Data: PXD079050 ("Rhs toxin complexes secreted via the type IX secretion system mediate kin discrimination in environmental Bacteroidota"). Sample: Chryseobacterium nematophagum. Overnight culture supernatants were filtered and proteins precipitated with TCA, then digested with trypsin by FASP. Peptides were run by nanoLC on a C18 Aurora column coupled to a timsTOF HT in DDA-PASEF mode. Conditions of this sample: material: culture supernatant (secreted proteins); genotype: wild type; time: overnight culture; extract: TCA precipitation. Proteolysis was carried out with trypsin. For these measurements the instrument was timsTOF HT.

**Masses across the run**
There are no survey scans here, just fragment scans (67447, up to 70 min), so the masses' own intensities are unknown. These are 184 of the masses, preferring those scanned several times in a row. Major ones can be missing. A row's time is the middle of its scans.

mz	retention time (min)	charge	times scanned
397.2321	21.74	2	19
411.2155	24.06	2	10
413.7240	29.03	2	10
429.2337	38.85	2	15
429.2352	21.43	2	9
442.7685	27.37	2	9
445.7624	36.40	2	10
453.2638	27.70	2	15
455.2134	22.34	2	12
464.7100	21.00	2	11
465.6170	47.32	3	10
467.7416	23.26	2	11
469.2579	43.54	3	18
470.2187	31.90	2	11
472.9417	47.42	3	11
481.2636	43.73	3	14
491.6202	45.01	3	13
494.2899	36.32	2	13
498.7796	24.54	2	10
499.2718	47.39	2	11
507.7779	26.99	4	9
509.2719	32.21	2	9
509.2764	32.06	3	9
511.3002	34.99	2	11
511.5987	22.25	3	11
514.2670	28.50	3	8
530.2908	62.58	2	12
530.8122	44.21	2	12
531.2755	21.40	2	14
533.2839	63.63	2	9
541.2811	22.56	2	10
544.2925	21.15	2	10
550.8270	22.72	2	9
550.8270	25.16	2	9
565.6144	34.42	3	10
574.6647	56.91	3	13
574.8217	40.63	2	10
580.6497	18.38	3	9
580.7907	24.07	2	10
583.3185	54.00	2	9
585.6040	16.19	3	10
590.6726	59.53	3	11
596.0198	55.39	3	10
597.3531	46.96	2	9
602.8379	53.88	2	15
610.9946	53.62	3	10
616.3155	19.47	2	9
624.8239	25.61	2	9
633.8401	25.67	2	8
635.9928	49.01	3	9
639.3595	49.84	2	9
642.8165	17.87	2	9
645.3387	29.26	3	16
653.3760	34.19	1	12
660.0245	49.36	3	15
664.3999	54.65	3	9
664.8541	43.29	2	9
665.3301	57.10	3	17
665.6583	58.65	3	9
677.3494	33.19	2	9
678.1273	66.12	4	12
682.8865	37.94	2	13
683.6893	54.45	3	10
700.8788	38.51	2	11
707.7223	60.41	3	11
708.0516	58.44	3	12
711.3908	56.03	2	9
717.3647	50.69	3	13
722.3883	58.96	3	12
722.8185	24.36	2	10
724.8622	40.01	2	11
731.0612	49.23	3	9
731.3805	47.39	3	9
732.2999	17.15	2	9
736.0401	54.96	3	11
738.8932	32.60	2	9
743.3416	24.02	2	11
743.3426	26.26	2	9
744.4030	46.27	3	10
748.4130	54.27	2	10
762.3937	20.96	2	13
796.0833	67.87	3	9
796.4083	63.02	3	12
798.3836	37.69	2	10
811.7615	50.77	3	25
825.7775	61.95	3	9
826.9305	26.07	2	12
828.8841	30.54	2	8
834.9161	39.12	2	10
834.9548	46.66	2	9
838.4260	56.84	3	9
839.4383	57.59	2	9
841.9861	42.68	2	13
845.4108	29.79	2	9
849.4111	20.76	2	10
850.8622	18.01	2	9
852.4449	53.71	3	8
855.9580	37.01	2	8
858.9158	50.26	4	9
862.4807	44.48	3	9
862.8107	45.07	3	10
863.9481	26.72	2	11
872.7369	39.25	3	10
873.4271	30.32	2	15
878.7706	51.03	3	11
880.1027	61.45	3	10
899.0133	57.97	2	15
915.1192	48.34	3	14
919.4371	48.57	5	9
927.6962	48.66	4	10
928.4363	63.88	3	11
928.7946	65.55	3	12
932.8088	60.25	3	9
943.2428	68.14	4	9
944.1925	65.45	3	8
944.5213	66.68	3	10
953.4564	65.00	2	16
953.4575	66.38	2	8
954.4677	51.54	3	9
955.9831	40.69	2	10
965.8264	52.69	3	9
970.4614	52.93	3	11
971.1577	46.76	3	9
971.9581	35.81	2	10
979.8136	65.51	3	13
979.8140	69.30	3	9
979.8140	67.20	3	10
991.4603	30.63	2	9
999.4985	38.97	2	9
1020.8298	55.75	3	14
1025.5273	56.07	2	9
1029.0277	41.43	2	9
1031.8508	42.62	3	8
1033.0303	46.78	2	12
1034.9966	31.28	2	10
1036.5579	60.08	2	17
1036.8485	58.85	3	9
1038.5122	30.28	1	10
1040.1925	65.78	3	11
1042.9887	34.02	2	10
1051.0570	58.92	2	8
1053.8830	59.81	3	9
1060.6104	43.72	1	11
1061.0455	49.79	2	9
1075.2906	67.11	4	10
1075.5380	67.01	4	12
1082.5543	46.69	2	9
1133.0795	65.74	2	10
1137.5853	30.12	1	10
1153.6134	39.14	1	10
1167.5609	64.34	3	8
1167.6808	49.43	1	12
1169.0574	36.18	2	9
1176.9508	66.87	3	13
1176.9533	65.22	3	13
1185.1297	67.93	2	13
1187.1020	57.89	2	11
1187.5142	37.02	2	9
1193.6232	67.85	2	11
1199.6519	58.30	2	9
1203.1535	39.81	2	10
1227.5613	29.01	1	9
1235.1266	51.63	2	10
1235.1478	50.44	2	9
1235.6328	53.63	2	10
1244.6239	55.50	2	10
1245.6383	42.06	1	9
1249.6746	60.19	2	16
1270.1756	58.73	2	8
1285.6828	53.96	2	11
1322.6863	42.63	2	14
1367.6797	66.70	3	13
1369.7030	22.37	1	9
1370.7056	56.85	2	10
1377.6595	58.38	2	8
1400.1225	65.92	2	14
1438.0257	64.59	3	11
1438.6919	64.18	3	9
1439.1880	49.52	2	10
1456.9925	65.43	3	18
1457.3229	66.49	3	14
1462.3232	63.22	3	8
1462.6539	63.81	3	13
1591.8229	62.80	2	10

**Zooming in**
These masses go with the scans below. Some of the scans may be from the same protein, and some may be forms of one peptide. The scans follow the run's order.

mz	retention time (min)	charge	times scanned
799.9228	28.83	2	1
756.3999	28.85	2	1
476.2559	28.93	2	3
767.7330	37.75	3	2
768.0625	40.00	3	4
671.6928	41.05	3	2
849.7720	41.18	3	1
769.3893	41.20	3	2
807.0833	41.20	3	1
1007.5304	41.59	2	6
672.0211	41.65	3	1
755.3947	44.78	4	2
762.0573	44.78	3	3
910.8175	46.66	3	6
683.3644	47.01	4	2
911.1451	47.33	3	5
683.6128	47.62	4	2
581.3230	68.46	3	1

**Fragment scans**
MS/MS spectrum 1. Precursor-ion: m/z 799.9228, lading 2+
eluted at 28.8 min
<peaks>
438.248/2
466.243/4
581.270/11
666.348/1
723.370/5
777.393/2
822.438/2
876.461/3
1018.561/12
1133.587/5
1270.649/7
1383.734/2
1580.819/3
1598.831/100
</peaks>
Interpreted peaks:
438.248,a5
466.243,b5
581.270,b6
666.348,y6
723.370,y7
777.393,b8
822.438,y8
876.461,b9
1018.561,y10
1133.587,y11
1270.649,y12
1383.734,y13
1598.831,precursor
ID: SGALHDPVVGPSYTAK
Assignment confidence: probable
Protein: 1-phosphatidylinositol phosphodiesterase (D1632_04085, A0A3M7LGE2)

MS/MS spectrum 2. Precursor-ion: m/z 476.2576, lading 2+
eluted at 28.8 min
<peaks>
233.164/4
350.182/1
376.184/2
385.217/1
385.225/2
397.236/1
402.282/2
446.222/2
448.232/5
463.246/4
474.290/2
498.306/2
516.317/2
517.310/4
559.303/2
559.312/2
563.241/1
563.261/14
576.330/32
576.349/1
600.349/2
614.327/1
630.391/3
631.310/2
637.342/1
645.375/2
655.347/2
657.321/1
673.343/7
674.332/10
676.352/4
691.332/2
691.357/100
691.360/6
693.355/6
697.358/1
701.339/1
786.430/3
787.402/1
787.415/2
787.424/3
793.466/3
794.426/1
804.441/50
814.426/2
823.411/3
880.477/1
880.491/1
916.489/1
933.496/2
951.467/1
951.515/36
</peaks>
Interpreted peaks:
233.164,a2
376.184,b3
446.222,y3-NH3
463.246,y3
498.306,int. LDIR
559.303,y4-NH3
576.330,y4
645.375,b5
673.343,y5-H2O
674.332,y5-NH3
691.357,y5
786.430,y6-H2O
787.415,y6-NH3
804.441,y6
951.515,precursor
ID: FLDIRC[Carbamidomethyl]K
Assignment confidence: secure
Protein: 1-phosphatidylinositol phosphodiesterase (D1632_04085, A0A3M7LGE2)

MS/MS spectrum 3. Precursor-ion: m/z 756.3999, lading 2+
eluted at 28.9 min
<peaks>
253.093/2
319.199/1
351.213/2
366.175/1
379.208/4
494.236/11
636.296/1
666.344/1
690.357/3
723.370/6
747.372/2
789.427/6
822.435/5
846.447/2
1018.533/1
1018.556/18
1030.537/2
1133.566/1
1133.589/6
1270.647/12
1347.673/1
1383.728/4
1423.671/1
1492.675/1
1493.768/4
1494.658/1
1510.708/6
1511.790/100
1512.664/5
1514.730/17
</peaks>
Against scan 1, the neutral mass is about 87.05 Da lighter. Recurring here: that scan's y6, y7, y8, y10, y11, y12 and y13. Moved by the same mass: scan 1's b6 to 494.236 (b5 here), b8 to 690.357 (b7 here), b9 to 789.427 (b8 here).
Interpreted peaks:
319.199,y3
351.213,a4
366.175,int. LHD
379.208,b4
494.236,b5
666.344,y6
690.357,b7
723.370,y7
789.427,b8
822.435,y8
846.447,b9
1018.556,y10
1030.537,b11
1133.589,y11
1270.647,y12
1347.673,b14-H2O
1383.728,y13
1511.790,precursor
ID: GALHDPVVGPSYTAK
Assignment confidence: secure
Protein: 1-phosphatidylinositol phosphodiesterase (D1632_04085, A0A3M7LGE2)

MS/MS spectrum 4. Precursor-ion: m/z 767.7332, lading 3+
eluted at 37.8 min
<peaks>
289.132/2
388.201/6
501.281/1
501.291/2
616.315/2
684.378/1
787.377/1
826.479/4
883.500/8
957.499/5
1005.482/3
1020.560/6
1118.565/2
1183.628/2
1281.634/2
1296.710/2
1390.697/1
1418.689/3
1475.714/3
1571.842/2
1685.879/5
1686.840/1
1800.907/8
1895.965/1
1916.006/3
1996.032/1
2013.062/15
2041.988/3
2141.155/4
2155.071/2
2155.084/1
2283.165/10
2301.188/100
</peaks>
Interpreted peaks:
289.132,b2
388.201,b3
501.281,b4
616.315,b5
684.378,y12^2
787.377,b7
826.479,y7
883.500,y8
957.499,y17^2
1005.482,b9
1020.560,y9
1118.565,b10
1183.628,y10
1281.634,b11
1296.710,y11
1390.697,a12
1418.689,b12
1475.714,b13
1571.842,y14
1800.907,y16
1895.965,y17-H2O
1996.032,y18-NH3
2013.062,y18
2041.988,b18
2141.155,y19
2155.071,b19
2301.188,precursor
ID: C[Carbamidomethyl]KVIDNGFAIYHGPINQNLK
Assignment confidence: secure
Protein: 1-phosphatidylinositol phosphodiesterase (D1632_04085, A0A3M7LGE2)

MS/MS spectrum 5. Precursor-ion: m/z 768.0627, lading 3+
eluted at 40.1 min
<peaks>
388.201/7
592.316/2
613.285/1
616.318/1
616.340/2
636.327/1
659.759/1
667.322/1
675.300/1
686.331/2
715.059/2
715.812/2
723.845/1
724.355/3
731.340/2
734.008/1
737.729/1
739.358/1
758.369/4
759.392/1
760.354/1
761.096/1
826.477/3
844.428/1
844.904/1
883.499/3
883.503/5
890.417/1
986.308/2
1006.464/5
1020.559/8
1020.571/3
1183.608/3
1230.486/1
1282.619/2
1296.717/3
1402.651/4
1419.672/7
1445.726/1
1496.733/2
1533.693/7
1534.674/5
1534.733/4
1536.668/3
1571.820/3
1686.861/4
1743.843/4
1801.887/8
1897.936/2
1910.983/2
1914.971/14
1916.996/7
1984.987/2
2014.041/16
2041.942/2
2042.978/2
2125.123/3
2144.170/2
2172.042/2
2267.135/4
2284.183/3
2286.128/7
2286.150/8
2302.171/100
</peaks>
Compared with scan 4, the neutral mass is about 0.99 Da heavier. Recurring here: scan 4's b3, b5, y7, y8, y9, y10, y11 and y14. Shifted by that mass: that scan's b9 to 1006.464, b11 to 1282.619, b12 to 1419.672, b18 to 2042.978, y16 to 1801.887.
Interpreted peaks:
388.201,b3
592.316,y10^2
616.318,b5
616.340,y5
731.340,b6
826.477,y7
883.499,y8
1006.464,b9
1020.559,y9
1183.608,y10
1282.619,b11
1296.717,y11
1402.651,b12-NH3
1419.672,b12
1571.820,y14
1801.887,y16
1897.936,y17-NH3
1914.971,y17
2014.041,y18
2042.978,b18
2125.123,y19-NH3
2302.171,precursor
ID: C[Carbamidomethyl]KVIDN[Deamidated]GFAIYHGPINQNLK
Assignment confidence: secure
Protein: 1-phosphatidylinositol phosphodiesterase (D1632_04085, A0A3M7LGE2)

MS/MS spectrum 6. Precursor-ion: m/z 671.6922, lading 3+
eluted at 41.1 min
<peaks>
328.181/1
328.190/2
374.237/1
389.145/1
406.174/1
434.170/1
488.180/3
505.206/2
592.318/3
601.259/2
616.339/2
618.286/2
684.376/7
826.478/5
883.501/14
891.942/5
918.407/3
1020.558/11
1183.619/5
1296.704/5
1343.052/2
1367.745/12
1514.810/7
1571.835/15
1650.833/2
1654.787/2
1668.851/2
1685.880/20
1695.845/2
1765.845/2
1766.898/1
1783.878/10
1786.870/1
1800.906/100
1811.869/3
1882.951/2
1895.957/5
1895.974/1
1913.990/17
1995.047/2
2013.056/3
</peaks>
Against scan 4, the neutral mass is about 288.12 Da lighter. Shared peaks include scan 4's y7, y8, y9, y10, y11, y12^2, y14 and y16. Moved by the same mass: that scan's b5 to 328.190 (b3 here).
Interpreted peaks:
328.190,b3
374.237,y3
434.170,int. DNGF
592.318,y10^2
616.339,y5
684.376,y12^2
826.478,y7
883.501,y8
891.942,y16-H2O^2
1020.558,y9
1183.619,y10
1296.704,y11
1367.745,y12
1514.810,y13
1571.835,y14
1668.851,y15-NH3
1685.880,y15
1783.878,y16-NH3
1800.906,y16
1895.974,y17-H2O
1913.990,y17
2013.056,precursor
ID: VIDNGFAIYHGPINQNLK
Assignment confidence: secure
Protein: 1-phosphatidylinositol phosphodiesterase (D1632_04085, A0A3M7LGE2)

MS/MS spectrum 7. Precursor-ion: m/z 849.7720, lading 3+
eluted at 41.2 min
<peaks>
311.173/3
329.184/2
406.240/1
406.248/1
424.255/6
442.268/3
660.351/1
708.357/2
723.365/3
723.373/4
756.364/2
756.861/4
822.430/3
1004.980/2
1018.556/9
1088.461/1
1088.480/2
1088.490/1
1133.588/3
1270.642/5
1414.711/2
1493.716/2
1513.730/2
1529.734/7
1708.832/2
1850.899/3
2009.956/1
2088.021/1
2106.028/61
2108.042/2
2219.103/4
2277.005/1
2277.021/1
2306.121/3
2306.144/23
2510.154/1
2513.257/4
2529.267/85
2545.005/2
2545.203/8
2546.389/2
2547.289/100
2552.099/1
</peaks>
Compared with scan 1, the neutral mass is about 948.46 Da heavier. Recurring here: scan 1's y7, y8, y10, y11 and y12. Moved by the same mass: scan 1's b5 to 1414.711 (b14 here), b6 to 1529.734 (b15 here).
Interpreted peaks:
311.173,b3-H2O
329.184,b3
424.255,b4-H2O
442.268,b4
723.365,y7
756.364,b15-H2O^2
756.861,b15-NH3^2
822.430,y8
1004.980,y20^2
1018.556,y10
1133.588,y11
1270.642,y12
1414.711,b14
1529.734,b15
1708.832,b17-NH3
1850.899,y18
2088.021,y21-H2O
2106.028,y21
2219.103,y22
2306.144,y23
2547.289,precursor
ID: QISIPGTHDSGALHDPVVGPSYTAK
Assignment confidence: probable
Protein: 1-phosphatidylinositol phosphodiesterase (D1632_04085, A0A3M7LGE2)

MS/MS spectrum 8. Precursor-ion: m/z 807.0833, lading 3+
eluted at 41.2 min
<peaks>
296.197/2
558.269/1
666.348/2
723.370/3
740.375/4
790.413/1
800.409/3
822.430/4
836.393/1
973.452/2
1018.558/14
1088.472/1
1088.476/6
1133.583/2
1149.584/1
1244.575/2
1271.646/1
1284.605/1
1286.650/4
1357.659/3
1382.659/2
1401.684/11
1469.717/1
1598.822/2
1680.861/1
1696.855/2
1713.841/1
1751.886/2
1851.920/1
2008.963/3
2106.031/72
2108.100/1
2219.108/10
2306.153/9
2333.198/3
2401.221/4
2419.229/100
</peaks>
Compared with scan 7, the neutral mass is about 128.07 Da lighter. Recurring here: that scan's y7, y8, y10, y11, y21, y22 and y23. Shifted by that mass: that scan's b14 to 1286.650 (b13 here), b15 to 1401.684 (b14 here).
Interpreted peaks:
296.197,b3-H2O
666.348,y6
723.370,y7
740.375,y22^3
822.430,y8
1018.558,y10
1133.583,y11
1149.584,b12
1286.650,b13
1401.684,b14
1598.822,y16
1696.855,b17
1713.841,y17
2008.963,y20
2106.031,y21
2219.108,y22
2306.153,y23
2419.229,precursor
ID: ISIPGTHDSGALHDPVVGPSYTAK
Assignment confidence: secure
Protein: 1-phosphatidylinositol phosphodiesterase (D1632_04085, A0A3M7LGE2)

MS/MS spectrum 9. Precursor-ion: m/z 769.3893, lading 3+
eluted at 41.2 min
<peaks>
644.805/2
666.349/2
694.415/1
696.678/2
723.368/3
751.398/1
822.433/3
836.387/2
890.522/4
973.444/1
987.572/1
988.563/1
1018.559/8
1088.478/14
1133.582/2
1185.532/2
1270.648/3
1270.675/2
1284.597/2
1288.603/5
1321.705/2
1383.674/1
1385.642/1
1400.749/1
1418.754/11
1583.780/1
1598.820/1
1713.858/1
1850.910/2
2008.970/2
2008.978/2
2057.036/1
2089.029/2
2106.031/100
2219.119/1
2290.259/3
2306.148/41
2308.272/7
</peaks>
Against scan 8, this peptide measures about 113.08 Da lighter. The peaks in common include scan 8's y8, y10, y11, y16, y17, y20, y21 and y22. Moved by the same mass: scan 8's b14 to 1288.603 (b13 here), b17 to 1583.780 (b16 here).
Interpreted peaks:
644.805,b13^2
666.349,y6
723.368,y7
822.433,y8
1018.559,y10
1133.582,y11
1270.648,y12
1288.603,b13
1385.642,b14
1583.780,b16
1598.820,y16
1713.858,y17
1850.910,y18
2008.970,y20
2089.029,b21
2106.031,y21
2219.119,y22
2306.148,precursor
ID: SIPGTHDSGALHDPVVGPSYTAK
Assignment confidence: secure
Protein: 1-phosphatidylinositol phosphodiesterase (D1632_04085, A0A3M7LGE2)

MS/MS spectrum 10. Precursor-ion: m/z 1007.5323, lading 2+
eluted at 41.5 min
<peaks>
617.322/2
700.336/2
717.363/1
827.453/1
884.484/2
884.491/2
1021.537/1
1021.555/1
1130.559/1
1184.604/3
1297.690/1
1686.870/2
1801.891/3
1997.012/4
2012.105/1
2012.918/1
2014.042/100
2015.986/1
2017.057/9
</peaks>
Interpreted peaks:
617.322,y5
700.336,b7-NH3
717.363,b7
827.453,y7
884.484,y8
1021.537,y9
1130.559,b10
1184.604,y10
1297.690,y11
1686.870,y15
1801.891,y16
2014.042,precursor
ID: VIDNGFAIYHGPINQ[Deamidated]NLK
Assignment confidence: uncertain
Next best: VIDNGFAIYHGPINQN[Deamidated]LK (outside chance); VIDNGFAIYHGPIN[Deamidated]QNLK (outside chance)
Protein: 1-phosphatidylinositol phosphodiesterase (D1632_04085, A0A3M7LGE2)

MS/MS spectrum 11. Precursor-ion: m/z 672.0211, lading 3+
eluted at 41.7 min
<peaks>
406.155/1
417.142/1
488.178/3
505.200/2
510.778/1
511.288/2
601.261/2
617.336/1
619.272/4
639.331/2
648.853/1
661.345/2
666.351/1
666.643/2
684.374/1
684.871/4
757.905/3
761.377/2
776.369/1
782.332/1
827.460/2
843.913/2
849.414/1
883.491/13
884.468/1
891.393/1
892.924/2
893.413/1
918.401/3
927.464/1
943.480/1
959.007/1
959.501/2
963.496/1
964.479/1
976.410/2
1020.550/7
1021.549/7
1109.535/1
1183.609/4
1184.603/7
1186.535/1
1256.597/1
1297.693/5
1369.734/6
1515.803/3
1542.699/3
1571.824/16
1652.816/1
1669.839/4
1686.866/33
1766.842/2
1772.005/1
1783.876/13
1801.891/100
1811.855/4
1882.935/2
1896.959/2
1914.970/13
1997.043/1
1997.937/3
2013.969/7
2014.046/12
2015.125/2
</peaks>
Compared with scan 6, this peptide measures about 0.99 Da heavier. The peaks in common include scan 6's y8, y9, y10, y12^2 and y14. Shifted by that mass: that scan's y15 to 1686.866, y16 to 1801.891, y17 to 1914.970.
Interpreted peaks:
510.778,y9^2
648.853,y11^2
666.351,precursor-NH3^3
684.374,y12^2
757.905,y13^2
843.913,y15^2
883.491,y8
892.924,y16-NH3^2
1020.550,y9
1021.549,y9+i
1183.609,y10
1184.603,y10+i
1571.824,y14
1669.839,y15-NH3
1686.866,y15
1783.876,y16-H2O
1801.891,y16
1896.959,y17-H2O
1914.970,y17
ID: VIDN[Deamidated]GFAIYHGPINQNLK
Assignment confidence: probable
Next best: VIDNGFAIYHGPINQNLK as its M+1 isotope (outside chance)
Protein: 1-phosphatidylinositol phosphodiesterase (D1632_04085, A0A3M7LGE2)

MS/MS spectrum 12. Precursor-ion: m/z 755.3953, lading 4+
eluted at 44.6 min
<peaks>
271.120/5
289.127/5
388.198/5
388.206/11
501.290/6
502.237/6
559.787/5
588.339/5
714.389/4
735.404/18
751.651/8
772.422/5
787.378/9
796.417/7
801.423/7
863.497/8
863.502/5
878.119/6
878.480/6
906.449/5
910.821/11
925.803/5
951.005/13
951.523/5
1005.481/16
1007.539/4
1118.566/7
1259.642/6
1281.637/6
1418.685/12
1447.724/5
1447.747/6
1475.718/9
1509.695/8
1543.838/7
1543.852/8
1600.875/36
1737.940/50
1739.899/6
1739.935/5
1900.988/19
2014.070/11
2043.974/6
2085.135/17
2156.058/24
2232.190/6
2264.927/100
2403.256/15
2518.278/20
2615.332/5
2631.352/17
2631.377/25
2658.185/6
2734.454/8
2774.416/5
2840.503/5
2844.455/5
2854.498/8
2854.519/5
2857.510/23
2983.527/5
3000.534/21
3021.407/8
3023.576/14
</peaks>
Interpreted peaks:
271.120,b2-H2O
388.198,b3
501.290,b4
559.787,b10^2
588.339,y5
735.404,y6
772.422,y13^2
787.378,b7
863.497,y7
910.821,y24^3
951.005,y16^2
1005.481,b9
1007.539,y17^2
1118.566,b10
1259.642,y22^2
1281.637,b11
1418.685,b12
1447.724,a13
1475.718,b13
1543.852,y13
1600.875,y14
1737.940,y15
1900.988,y16
2014.070,y17
2085.135,y18
2156.058,b19
2232.190,y19
2403.256,y21
2518.278,y22
2631.352,y23
2840.503,y25-H2O
ID: C[Carbamidomethyl]KVIDNGFAIYHGPINQ[Deamidated]NLKFENVVK
Assignment confidence: outside chance
Next best: C[Carbamidomethyl]KVIDNGFAIYHGPIN[Deamidated]QNLKFENVVK (outside chance); C[Carbamidomethyl]KVIDNGFAIYHGPINQN[Deamidated]LKFENVVK (outside chance)
Protein: 1-phosphatidylinositol phosphodiesterase (D1632_04085, A0A3M7LGE2)

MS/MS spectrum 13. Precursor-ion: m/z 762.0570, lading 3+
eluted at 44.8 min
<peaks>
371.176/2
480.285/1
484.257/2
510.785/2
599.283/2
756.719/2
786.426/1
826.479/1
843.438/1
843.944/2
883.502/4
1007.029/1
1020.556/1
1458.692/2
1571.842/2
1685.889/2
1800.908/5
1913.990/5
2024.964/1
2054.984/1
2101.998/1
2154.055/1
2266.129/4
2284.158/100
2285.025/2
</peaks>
Interpreted peaks:
371.176,b3
484.257,b4
510.785,y9^2
599.283,b5
786.426,y14^2
826.479,y7
843.438,y15^2
843.944,y15^2+i
883.502,y8
1007.029,y18^2
1020.556,y9
1458.692,b13
1571.842,y14
1685.889,y15
1800.908,y16
1913.990,y17
2024.964,b18
2284.158,precursor
ID: C[Pyro-carbamidomethyl]KVIDNGFAIYHGPINQNLK
Assignment confidence: uncertain
Protein: 1-phosphatidylinositol phosphodiesterase (D1632_04085, A0A3M7LGE2), if the peptide is right

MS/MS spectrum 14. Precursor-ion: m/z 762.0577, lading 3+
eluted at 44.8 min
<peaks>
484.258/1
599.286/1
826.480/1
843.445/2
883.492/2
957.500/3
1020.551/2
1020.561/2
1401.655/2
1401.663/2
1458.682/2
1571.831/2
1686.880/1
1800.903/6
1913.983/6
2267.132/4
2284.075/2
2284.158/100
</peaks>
Interpreted peaks:
484.258,b4
599.286,b5
826.480,y7
843.445,y15^2
883.492,y8
957.500,y17^2
1020.561,y9
1401.663,b12
1458.682,b13
1571.831,y14
1800.903,y16
1913.983,y17
2284.158,precursor
ID: C[Pyro-carbamidomethyl]KVIDNGFAIYHGPINQNLK
Assignment confidence: uncertain
Protein: 1-phosphatidylinositol phosphodiesterase (D1632_04085, A0A3M7LGE2), if the peptide is right

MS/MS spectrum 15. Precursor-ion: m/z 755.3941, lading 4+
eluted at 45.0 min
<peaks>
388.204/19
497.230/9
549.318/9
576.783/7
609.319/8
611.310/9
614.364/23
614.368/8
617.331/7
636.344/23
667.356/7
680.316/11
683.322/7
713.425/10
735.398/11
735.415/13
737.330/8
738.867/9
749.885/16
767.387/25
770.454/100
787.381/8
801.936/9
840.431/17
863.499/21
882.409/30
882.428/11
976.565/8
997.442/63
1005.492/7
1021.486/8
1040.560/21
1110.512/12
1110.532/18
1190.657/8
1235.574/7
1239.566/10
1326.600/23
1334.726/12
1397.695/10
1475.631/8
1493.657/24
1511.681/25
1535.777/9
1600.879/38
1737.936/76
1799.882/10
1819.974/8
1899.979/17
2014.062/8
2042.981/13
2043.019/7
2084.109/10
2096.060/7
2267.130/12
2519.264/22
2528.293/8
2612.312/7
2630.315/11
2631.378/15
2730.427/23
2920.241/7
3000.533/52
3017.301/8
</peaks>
Interpreted peaks:
388.204,b3
667.356,y11^2
735.398,y6
787.381,b7
863.499,y7
976.565,y8
1005.492,b9
1600.879,y14
1737.936,y15
1799.882,b16
2014.062,y17
2042.981,b18
2267.130,b20-NH3
2631.378,y23
2730.427,y24
ID: C[Carbamidomethyl]KVIDNGFAIYHGPINQ[Deamidated]NLKFENVVK
Assignment confidence: outside chance
Next best: C[Carbamidomethyl]KVIDNGFAIYHGPINQN[Deamidated]LKFENVVK (outside chance); C[Carbamidomethyl]KVIDNGFAIYHGPIN[Deamidated]QNLKFENVVK (outside chance)
Protein: 1-phosphatidylinositol phosphodiesterase (D1632_04085, A0A3M7LGE2)

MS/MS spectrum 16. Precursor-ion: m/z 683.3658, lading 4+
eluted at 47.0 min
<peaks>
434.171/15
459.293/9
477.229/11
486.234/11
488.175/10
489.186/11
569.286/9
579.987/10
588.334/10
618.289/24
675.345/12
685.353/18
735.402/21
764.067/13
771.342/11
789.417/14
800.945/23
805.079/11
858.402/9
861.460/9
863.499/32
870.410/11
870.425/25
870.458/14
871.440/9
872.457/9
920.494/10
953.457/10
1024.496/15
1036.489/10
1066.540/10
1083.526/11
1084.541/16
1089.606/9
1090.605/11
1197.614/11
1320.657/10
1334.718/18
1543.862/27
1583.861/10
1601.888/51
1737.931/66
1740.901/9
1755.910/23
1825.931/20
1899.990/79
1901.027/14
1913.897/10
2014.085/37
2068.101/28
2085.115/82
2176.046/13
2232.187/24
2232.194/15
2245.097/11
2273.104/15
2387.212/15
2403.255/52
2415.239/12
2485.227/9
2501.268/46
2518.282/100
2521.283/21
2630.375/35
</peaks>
Interpreted peaks:
434.171,int. DNGF
459.293,y4
579.987,y15^3
588.334,y5
735.402,y6
800.945,y14^2
863.499,y7
1090.605,y9
1543.862,y13
1583.861,y14-NH3
1737.931,y15
1901.027,y16
2014.085,y17
2068.101,y18-NH3
2085.115,y18
2232.187,y19
2403.255,y21
2485.227,b22
2501.268,y22-NH3
2518.282,y22
ID: VIDNGFAIYHGPINQ[Deamidated]NLKFENVVK
Assignment confidence: uncertain
Next best: VIDNGFAIYHGPIN[Deamidated]QNLKFENVVK (outside chance); VIDNGFAIYHGPINQN[Deamidated]LKFENVVK (outside chance)
Protein: 1-phosphatidylinositol phosphodiesterase (D1632_04085, A0A3M7LGE2)

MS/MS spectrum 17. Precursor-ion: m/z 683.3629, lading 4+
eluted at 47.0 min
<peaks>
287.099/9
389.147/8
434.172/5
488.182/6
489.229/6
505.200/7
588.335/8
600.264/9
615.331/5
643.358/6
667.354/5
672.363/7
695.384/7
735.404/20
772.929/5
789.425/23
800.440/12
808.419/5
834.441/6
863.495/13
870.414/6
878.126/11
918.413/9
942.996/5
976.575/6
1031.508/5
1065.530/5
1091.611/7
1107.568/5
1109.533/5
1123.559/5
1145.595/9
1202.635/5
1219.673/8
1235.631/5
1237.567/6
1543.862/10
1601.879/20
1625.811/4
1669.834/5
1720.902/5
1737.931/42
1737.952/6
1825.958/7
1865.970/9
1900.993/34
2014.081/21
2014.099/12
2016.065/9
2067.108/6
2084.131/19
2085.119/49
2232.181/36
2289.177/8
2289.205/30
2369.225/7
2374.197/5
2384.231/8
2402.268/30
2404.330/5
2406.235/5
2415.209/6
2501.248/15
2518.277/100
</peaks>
Compared with scan 6, this peptide measures about 717.37 Da heavier. Moved by the same mass: scan 6's y3 to 1091.611 (y9 here), y7 to 1543.862 (y13 here), y9 to 1737.931 (y15 here), y10 to 1900.993 (y16 here), y11 to 2014.081 (y17 here).
Interpreted peaks:
287.099,int. DNG
588.335,y5
667.354,y11^2
735.404,y6
863.495,y7
976.575,y8
1091.611,y9
1202.635,y10-NH3
1219.673,y10
1543.862,y13
1720.902,y15-NH3
1737.931,y15
1900.993,y16
2014.081,y17
2067.108,y18-H2O
2085.119,y18
2232.181,y19
2289.205,y20
2501.248,y22-NH3
2518.277,y22
ID: VIDNGFAIYHGPINQN[Deamidated]LKFENVVK
Assignment confidence: probable
Protein: 1-phosphatidylinositol phosphodiesterase (D1632_04085, A0A3M7LGE2)

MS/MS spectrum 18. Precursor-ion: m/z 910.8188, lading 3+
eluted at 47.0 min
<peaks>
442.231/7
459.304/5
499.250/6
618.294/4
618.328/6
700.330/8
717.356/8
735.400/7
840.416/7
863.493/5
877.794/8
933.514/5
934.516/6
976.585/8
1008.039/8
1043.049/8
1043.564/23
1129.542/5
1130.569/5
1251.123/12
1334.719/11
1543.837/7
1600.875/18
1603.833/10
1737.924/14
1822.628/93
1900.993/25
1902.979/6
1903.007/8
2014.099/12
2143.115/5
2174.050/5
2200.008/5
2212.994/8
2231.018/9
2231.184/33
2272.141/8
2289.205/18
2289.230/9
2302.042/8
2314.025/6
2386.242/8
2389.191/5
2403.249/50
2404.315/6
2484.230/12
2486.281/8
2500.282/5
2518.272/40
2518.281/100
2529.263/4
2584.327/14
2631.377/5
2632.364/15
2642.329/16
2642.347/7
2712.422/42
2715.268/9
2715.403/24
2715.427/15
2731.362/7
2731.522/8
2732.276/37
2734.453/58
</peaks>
Interpreted peaks:
442.231,b4
499.250,b5
700.330,b7-NH3
717.356,b7
735.400,y6
863.493,y7
877.794,y23^3
976.585,y8
1043.049,y18^2
1130.569,b10
1251.123,y22-NH3^2
1543.837,y13
1600.875,y14
1737.924,y15
1900.993,y16
2014.099,y17
2143.115,b19
2272.141,b20
2289.205,y20
2386.242,y21-NH3
2403.249,y21
2500.282,y22-H2O
2518.272,y22
2584.327,b23
2631.377,y23
2632.364,y23+i
ID: VIDNGFAIYHGPINQ[Deamidated]NLKFENVVK
Assignment confidence: uncertain
Next best: VIDNGFAIYHGPINQN[Deamidated]LKFENVVK (uncertain); VIDNGFAIYHGPIN[Deamidated]QNLKFENVVK (outside chance)
Protein: 1-phosphatidylinositol phosphodiesterase (D1632_04085, A0A3M7LGE2)

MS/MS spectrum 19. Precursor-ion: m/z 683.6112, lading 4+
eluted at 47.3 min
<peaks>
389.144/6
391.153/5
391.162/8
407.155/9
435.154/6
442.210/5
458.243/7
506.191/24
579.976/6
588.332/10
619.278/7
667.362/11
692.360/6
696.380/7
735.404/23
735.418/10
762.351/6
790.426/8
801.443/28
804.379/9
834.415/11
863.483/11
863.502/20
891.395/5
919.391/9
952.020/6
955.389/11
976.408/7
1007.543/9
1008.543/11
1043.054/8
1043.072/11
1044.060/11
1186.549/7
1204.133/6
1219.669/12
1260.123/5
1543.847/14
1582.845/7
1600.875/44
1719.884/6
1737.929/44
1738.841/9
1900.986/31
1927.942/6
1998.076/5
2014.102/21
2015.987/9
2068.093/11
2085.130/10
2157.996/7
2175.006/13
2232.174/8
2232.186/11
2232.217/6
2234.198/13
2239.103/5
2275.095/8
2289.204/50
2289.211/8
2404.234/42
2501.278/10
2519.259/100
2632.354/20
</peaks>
Against scan 17, this peptide measures about 0.99 Da heavier. Recurring here: that scan's y11^2, y13, y15, y16, y17, y18, y19 and y20. Shifted by that mass: that scan's y22 to 2519.259.
Interpreted peaks:
391.162,int. FEN
435.154,int. DN[Deamidated]GF
579.976,y15^3
588.332,y5
667.362,y11^2
735.404,y6
863.502,y7
1007.543,y17^2
1043.054,y18^2
1219.669,y10
1260.123,y22^2
1543.847,y13
1582.845,y14-H2O
1600.875,y14
1737.929,y15
1738.841,b16-NH3
1900.986,y16
2014.102,y17
2068.093,y18-NH3
2085.130,y18
2232.186,y19
2289.204,y20
2404.234,y21
2501.278,y22-H2O
2519.259,y22
2632.354,y23
ID: VIDN[Deamidated]GFAIYHGPINQ[Deamidated]NLKFENVVK
Assignment confidence: uncertain
Next best: VIDN[Deamidated]GFAIYHGPINQN[Deamidated]LKFENVVK (outside chance); VIDNGFAIYHGPINQ[Deamidated]NLKFENVVK as its M+1 isotope (outside chance)
Protein: 1-phosphatidylinositol phosphodiesterase (D1632_04085, A0A3M7LGE2)

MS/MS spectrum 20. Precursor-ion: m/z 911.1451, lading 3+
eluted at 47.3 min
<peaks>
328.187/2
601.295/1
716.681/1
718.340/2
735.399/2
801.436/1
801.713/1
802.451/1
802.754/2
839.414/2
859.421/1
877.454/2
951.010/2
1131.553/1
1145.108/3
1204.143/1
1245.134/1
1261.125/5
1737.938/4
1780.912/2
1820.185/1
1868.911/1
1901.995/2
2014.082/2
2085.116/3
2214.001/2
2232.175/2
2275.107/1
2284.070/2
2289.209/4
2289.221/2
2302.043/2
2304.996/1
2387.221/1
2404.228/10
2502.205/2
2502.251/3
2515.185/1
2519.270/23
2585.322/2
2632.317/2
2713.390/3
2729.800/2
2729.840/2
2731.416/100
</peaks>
Interpreted peaks:
328.187,b3
718.340,b7
735.399,y6
951.010,y16^2
1131.553,b10
1145.108,y20^2
1737.938,y15
1868.911,b17
2014.082,y17
2085.116,y18
2232.175,y19
2289.209,y20
2387.221,y21-NH3
2404.228,y21
2502.251,y22-NH3
2519.270,y22
2585.322,b23
2632.317,y23
2731.416,precursor
ID: VIDN[Deamidated]GFAIYHGPINQ[Deamidated]NLKFENVVK
Assignment confidence: uncertain
Next best: VIDN[Deamidated]GFAIYHGPINQN[Deamidated]LKFENVVK (outside chance); VIDN[Deamidated]GFAIYHGPIN[Deamidated]QNLKFENVVK (outside chance)
Protein: 1-phosphatidylinositol phosphodiesterase (D1632_04085, A0A3M7LGE2)

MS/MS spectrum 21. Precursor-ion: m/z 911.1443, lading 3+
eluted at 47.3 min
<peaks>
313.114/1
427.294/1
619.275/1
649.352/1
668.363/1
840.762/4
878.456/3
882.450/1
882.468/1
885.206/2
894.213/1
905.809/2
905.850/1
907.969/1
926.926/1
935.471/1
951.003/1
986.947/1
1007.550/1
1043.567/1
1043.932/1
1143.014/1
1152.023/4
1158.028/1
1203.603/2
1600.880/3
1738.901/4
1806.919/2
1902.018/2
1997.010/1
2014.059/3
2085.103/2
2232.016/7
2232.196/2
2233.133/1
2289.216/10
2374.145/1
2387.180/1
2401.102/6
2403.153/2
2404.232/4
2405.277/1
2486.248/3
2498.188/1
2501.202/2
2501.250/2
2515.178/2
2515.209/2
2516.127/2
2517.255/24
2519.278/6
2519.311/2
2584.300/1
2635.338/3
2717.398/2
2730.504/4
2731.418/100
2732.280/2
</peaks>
Interpreted peaks:
951.003,y16^2
1007.550,y17^2
1600.880,y14
1997.010,b18
2014.059,y17
2085.103,y18
2232.196,y19
2289.216,y20
2387.180,b21
2404.232,y21
2486.248,b22
2501.250,y22-H2O
2519.278,y22
2731.418,precursor
ID: VIDN[Deamidated]GFAIYHGPINQ[Deamidated]NLKFENVVK
Assignment confidence: outside chance
Next best: VIDN[Deamidated]GFAIYHGPINQNLKFEN[Deamidated]VVK (outside chance); VIDN[Deamidated]GFAIYHGPINQN[Deamidated]LKFENVVK (outside chance); VIDN[Deamidated]GFAIYHGPIN[Deamidated]QNLKFENVVK (outside chance)
Protein: 1-phosphatidylinositol phosphodiesterase (D1632_04085, A0A3M7LGE2)

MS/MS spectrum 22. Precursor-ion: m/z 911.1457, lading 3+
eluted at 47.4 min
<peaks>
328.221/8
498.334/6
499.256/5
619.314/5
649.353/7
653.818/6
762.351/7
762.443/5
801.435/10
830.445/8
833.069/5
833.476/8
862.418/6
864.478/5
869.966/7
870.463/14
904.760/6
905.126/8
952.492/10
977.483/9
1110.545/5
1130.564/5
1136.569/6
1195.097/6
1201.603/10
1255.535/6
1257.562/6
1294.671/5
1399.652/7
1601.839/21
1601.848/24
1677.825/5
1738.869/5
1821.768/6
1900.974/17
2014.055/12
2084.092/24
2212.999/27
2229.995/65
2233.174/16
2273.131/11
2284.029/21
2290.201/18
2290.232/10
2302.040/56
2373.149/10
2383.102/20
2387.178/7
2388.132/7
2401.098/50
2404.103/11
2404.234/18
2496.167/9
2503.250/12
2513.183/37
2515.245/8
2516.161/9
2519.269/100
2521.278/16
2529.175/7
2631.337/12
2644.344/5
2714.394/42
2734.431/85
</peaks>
Interpreted peaks:
328.221,y3-NH3
499.256,b5
801.435,y14^2
830.445,b8
864.478,y7
869.966,y15^2
1130.564,b10
1136.569,b20^2
1601.848,y14
2233.174,y19
2290.201,y20
2387.178,b21
2404.234,y21
2519.269,y22
ID: VIDNGFAIYHGPINQ[Deamidated]NLKFEN[Deamidated]VVK
Assignment confidence: uncertain
Next best: VIDNGFAIYHGPINQN[Deamidated]LKFEN[Deamidated]VVK (outside chance); VIDNGFAIYHGPIN[Deamidated]QNLKFEN[Deamidated]VVK (outside chance)
Protein: 1-phosphatidylinositol phosphodiesterase (D1632_04085, A0A3M7LGE2), if the peptide is right

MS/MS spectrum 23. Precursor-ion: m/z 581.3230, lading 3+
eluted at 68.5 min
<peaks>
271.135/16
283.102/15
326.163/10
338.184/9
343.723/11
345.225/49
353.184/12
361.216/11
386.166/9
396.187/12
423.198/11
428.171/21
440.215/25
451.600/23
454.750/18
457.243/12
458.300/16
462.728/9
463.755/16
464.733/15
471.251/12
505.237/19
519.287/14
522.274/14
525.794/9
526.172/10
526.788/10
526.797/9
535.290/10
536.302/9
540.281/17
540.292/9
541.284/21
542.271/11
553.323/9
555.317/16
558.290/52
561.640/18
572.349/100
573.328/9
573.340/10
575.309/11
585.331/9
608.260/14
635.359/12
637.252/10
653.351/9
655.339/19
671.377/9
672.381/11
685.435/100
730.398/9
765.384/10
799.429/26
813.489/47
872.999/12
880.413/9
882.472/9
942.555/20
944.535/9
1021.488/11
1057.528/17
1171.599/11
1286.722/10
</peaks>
Interpreted peaks:
345.225,y3
386.166,int. QEQ
440.215,b4-NH3
457.243,b4
458.300,y4
526.797,y9-H2O^2
540.281,b5-H2O
541.284,b5-H2O+i
555.317,y5-NH3
558.290,b5
572.349,y5
575.309,precursor-NH3^3
653.351,b6-H2O
671.377,b6
672.381,b6+i
685.435,y6
799.429,b7
813.489,y7
942.555,y8
ID: TQNLTIQEQLNIGIR as its M+1 isotope
Assignment confidence: favoured
Next best: TQNLTIQ[Deamidated]EQLNIGIR (outside chance)
Protein: 1-phosphatidylinositol phosphodiesterase (D1632_04085, A0A3M7LGE2)

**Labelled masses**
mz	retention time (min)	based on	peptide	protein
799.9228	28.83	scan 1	SGALHDPVVGPSYTAK	1-phosphatidylinositol phosphodiesterase (A0A3M7LGE2)
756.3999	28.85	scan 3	GALHDPVVGPSYTAK	1-phosphatidylinositol phosphodiesterase (A0A3M7LGE2)
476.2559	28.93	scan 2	FLDIRC[Carbamidomethyl]K	1-phosphatidylinositol phosphodiesterase (A0A3M7LGE2)
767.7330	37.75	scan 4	C[Carbamidomethyl]KVIDNGFAIYHGPINQNLK	1-phosphatidylinositol phosphodiesterase (A0A3M7LGE2)
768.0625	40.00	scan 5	C[Carbamidomethyl]KVIDN[Deamidated]GFAIYHGPINQNLK	1-phosphatidylinositol phosphodiesterase (A0A3M7LGE2)
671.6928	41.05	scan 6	VIDNGFAIYHGPINQNLK	1-phosphatidylinositol phosphodiesterase (A0A3M7LGE2)
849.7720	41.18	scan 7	QISIPGTHDSGALHDPVVGPSYTAK	1-phosphatidylinositol phosphodiesterase (A0A3M7LGE2)
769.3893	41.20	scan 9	SIPGTHDSGALHDPVVGPSYTAK	1-phosphatidylinositol phosphodiesterase (A0A3M7LGE2)
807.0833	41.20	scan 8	ISIPGTHDSGALHDPVVGPSYTAK	1-phosphatidylinositol phosphodiesterase (A0A3M7LGE2)
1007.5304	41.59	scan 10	VIDNGFAIYHGPINQ[Deamidated]NLK (site uncertain)	1-phosphatidylinositol phosphodiesterase (A0A3M7LGE2)
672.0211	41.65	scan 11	VIDN[Deamidated]GFAIYHGPINQNLK	1-phosphatidylinositol phosphodiesterase (A0A3M7LGE2)
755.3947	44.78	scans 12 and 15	C[Carbamidomethyl]KVIDNGFAIYHGPINQ[Deamidated]NLKFENVVK (site uncertain)	1-phosphatidylinositol phosphodiesterase (A0A3M7LGE2)
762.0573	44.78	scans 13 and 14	C[Pyro-carbamidomethyl]KVIDNGFAIYHGPINQNLK (only a guess)	1-phosphatidylinositol phosphodiesterase (A0A3M7LGE2), if the peptide is right
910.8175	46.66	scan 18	VIDNGFAIYHGPINQ[Deamidated]NLKFENVVK (site uncertain)	1-phosphatidylinositol phosphodiesterase (A0A3M7LGE2)
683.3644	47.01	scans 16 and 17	VIDNGFAIYHGPINQN[Deamidated]LKFENVVK	1-phosphatidylinositol phosphodiesterase (A0A3M7LGE2)
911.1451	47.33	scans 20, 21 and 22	VIDN[Deamidated]GFAIYHGPINQ[Deamidated]NLKFENVVK (site uncertain)	1-phosphatidylinositol phosphodiesterase (A0A3M7LGE2)
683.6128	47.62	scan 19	VIDN[Deamidated]GFAIYHGPINQ[Deamidated]NLKFENVVK (modification uncertain)	1-phosphatidylinositol phosphodiesterase (A0A3M7LGE2)
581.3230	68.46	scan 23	TQNLTIQEQLNIGIR as its M+1 isotope (uncertain)	1-phosphatidylinositol phosphodiesterase (A0A3M7LGE2)

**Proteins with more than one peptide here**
- Scans 1, 2, 3, 4, 5, 6, 7, 8, 9, 10, 11, 12, 15, 16, 17, 18, 19, 20, 21 and 23: 11 peptides of 1-phosphatidylinositol phosphodiesterase (D1632_04085, A0A3M7LGE2). These scans cover residues 63-133 of its 331 residues. Scans 13, 14 and 22 may belong here too.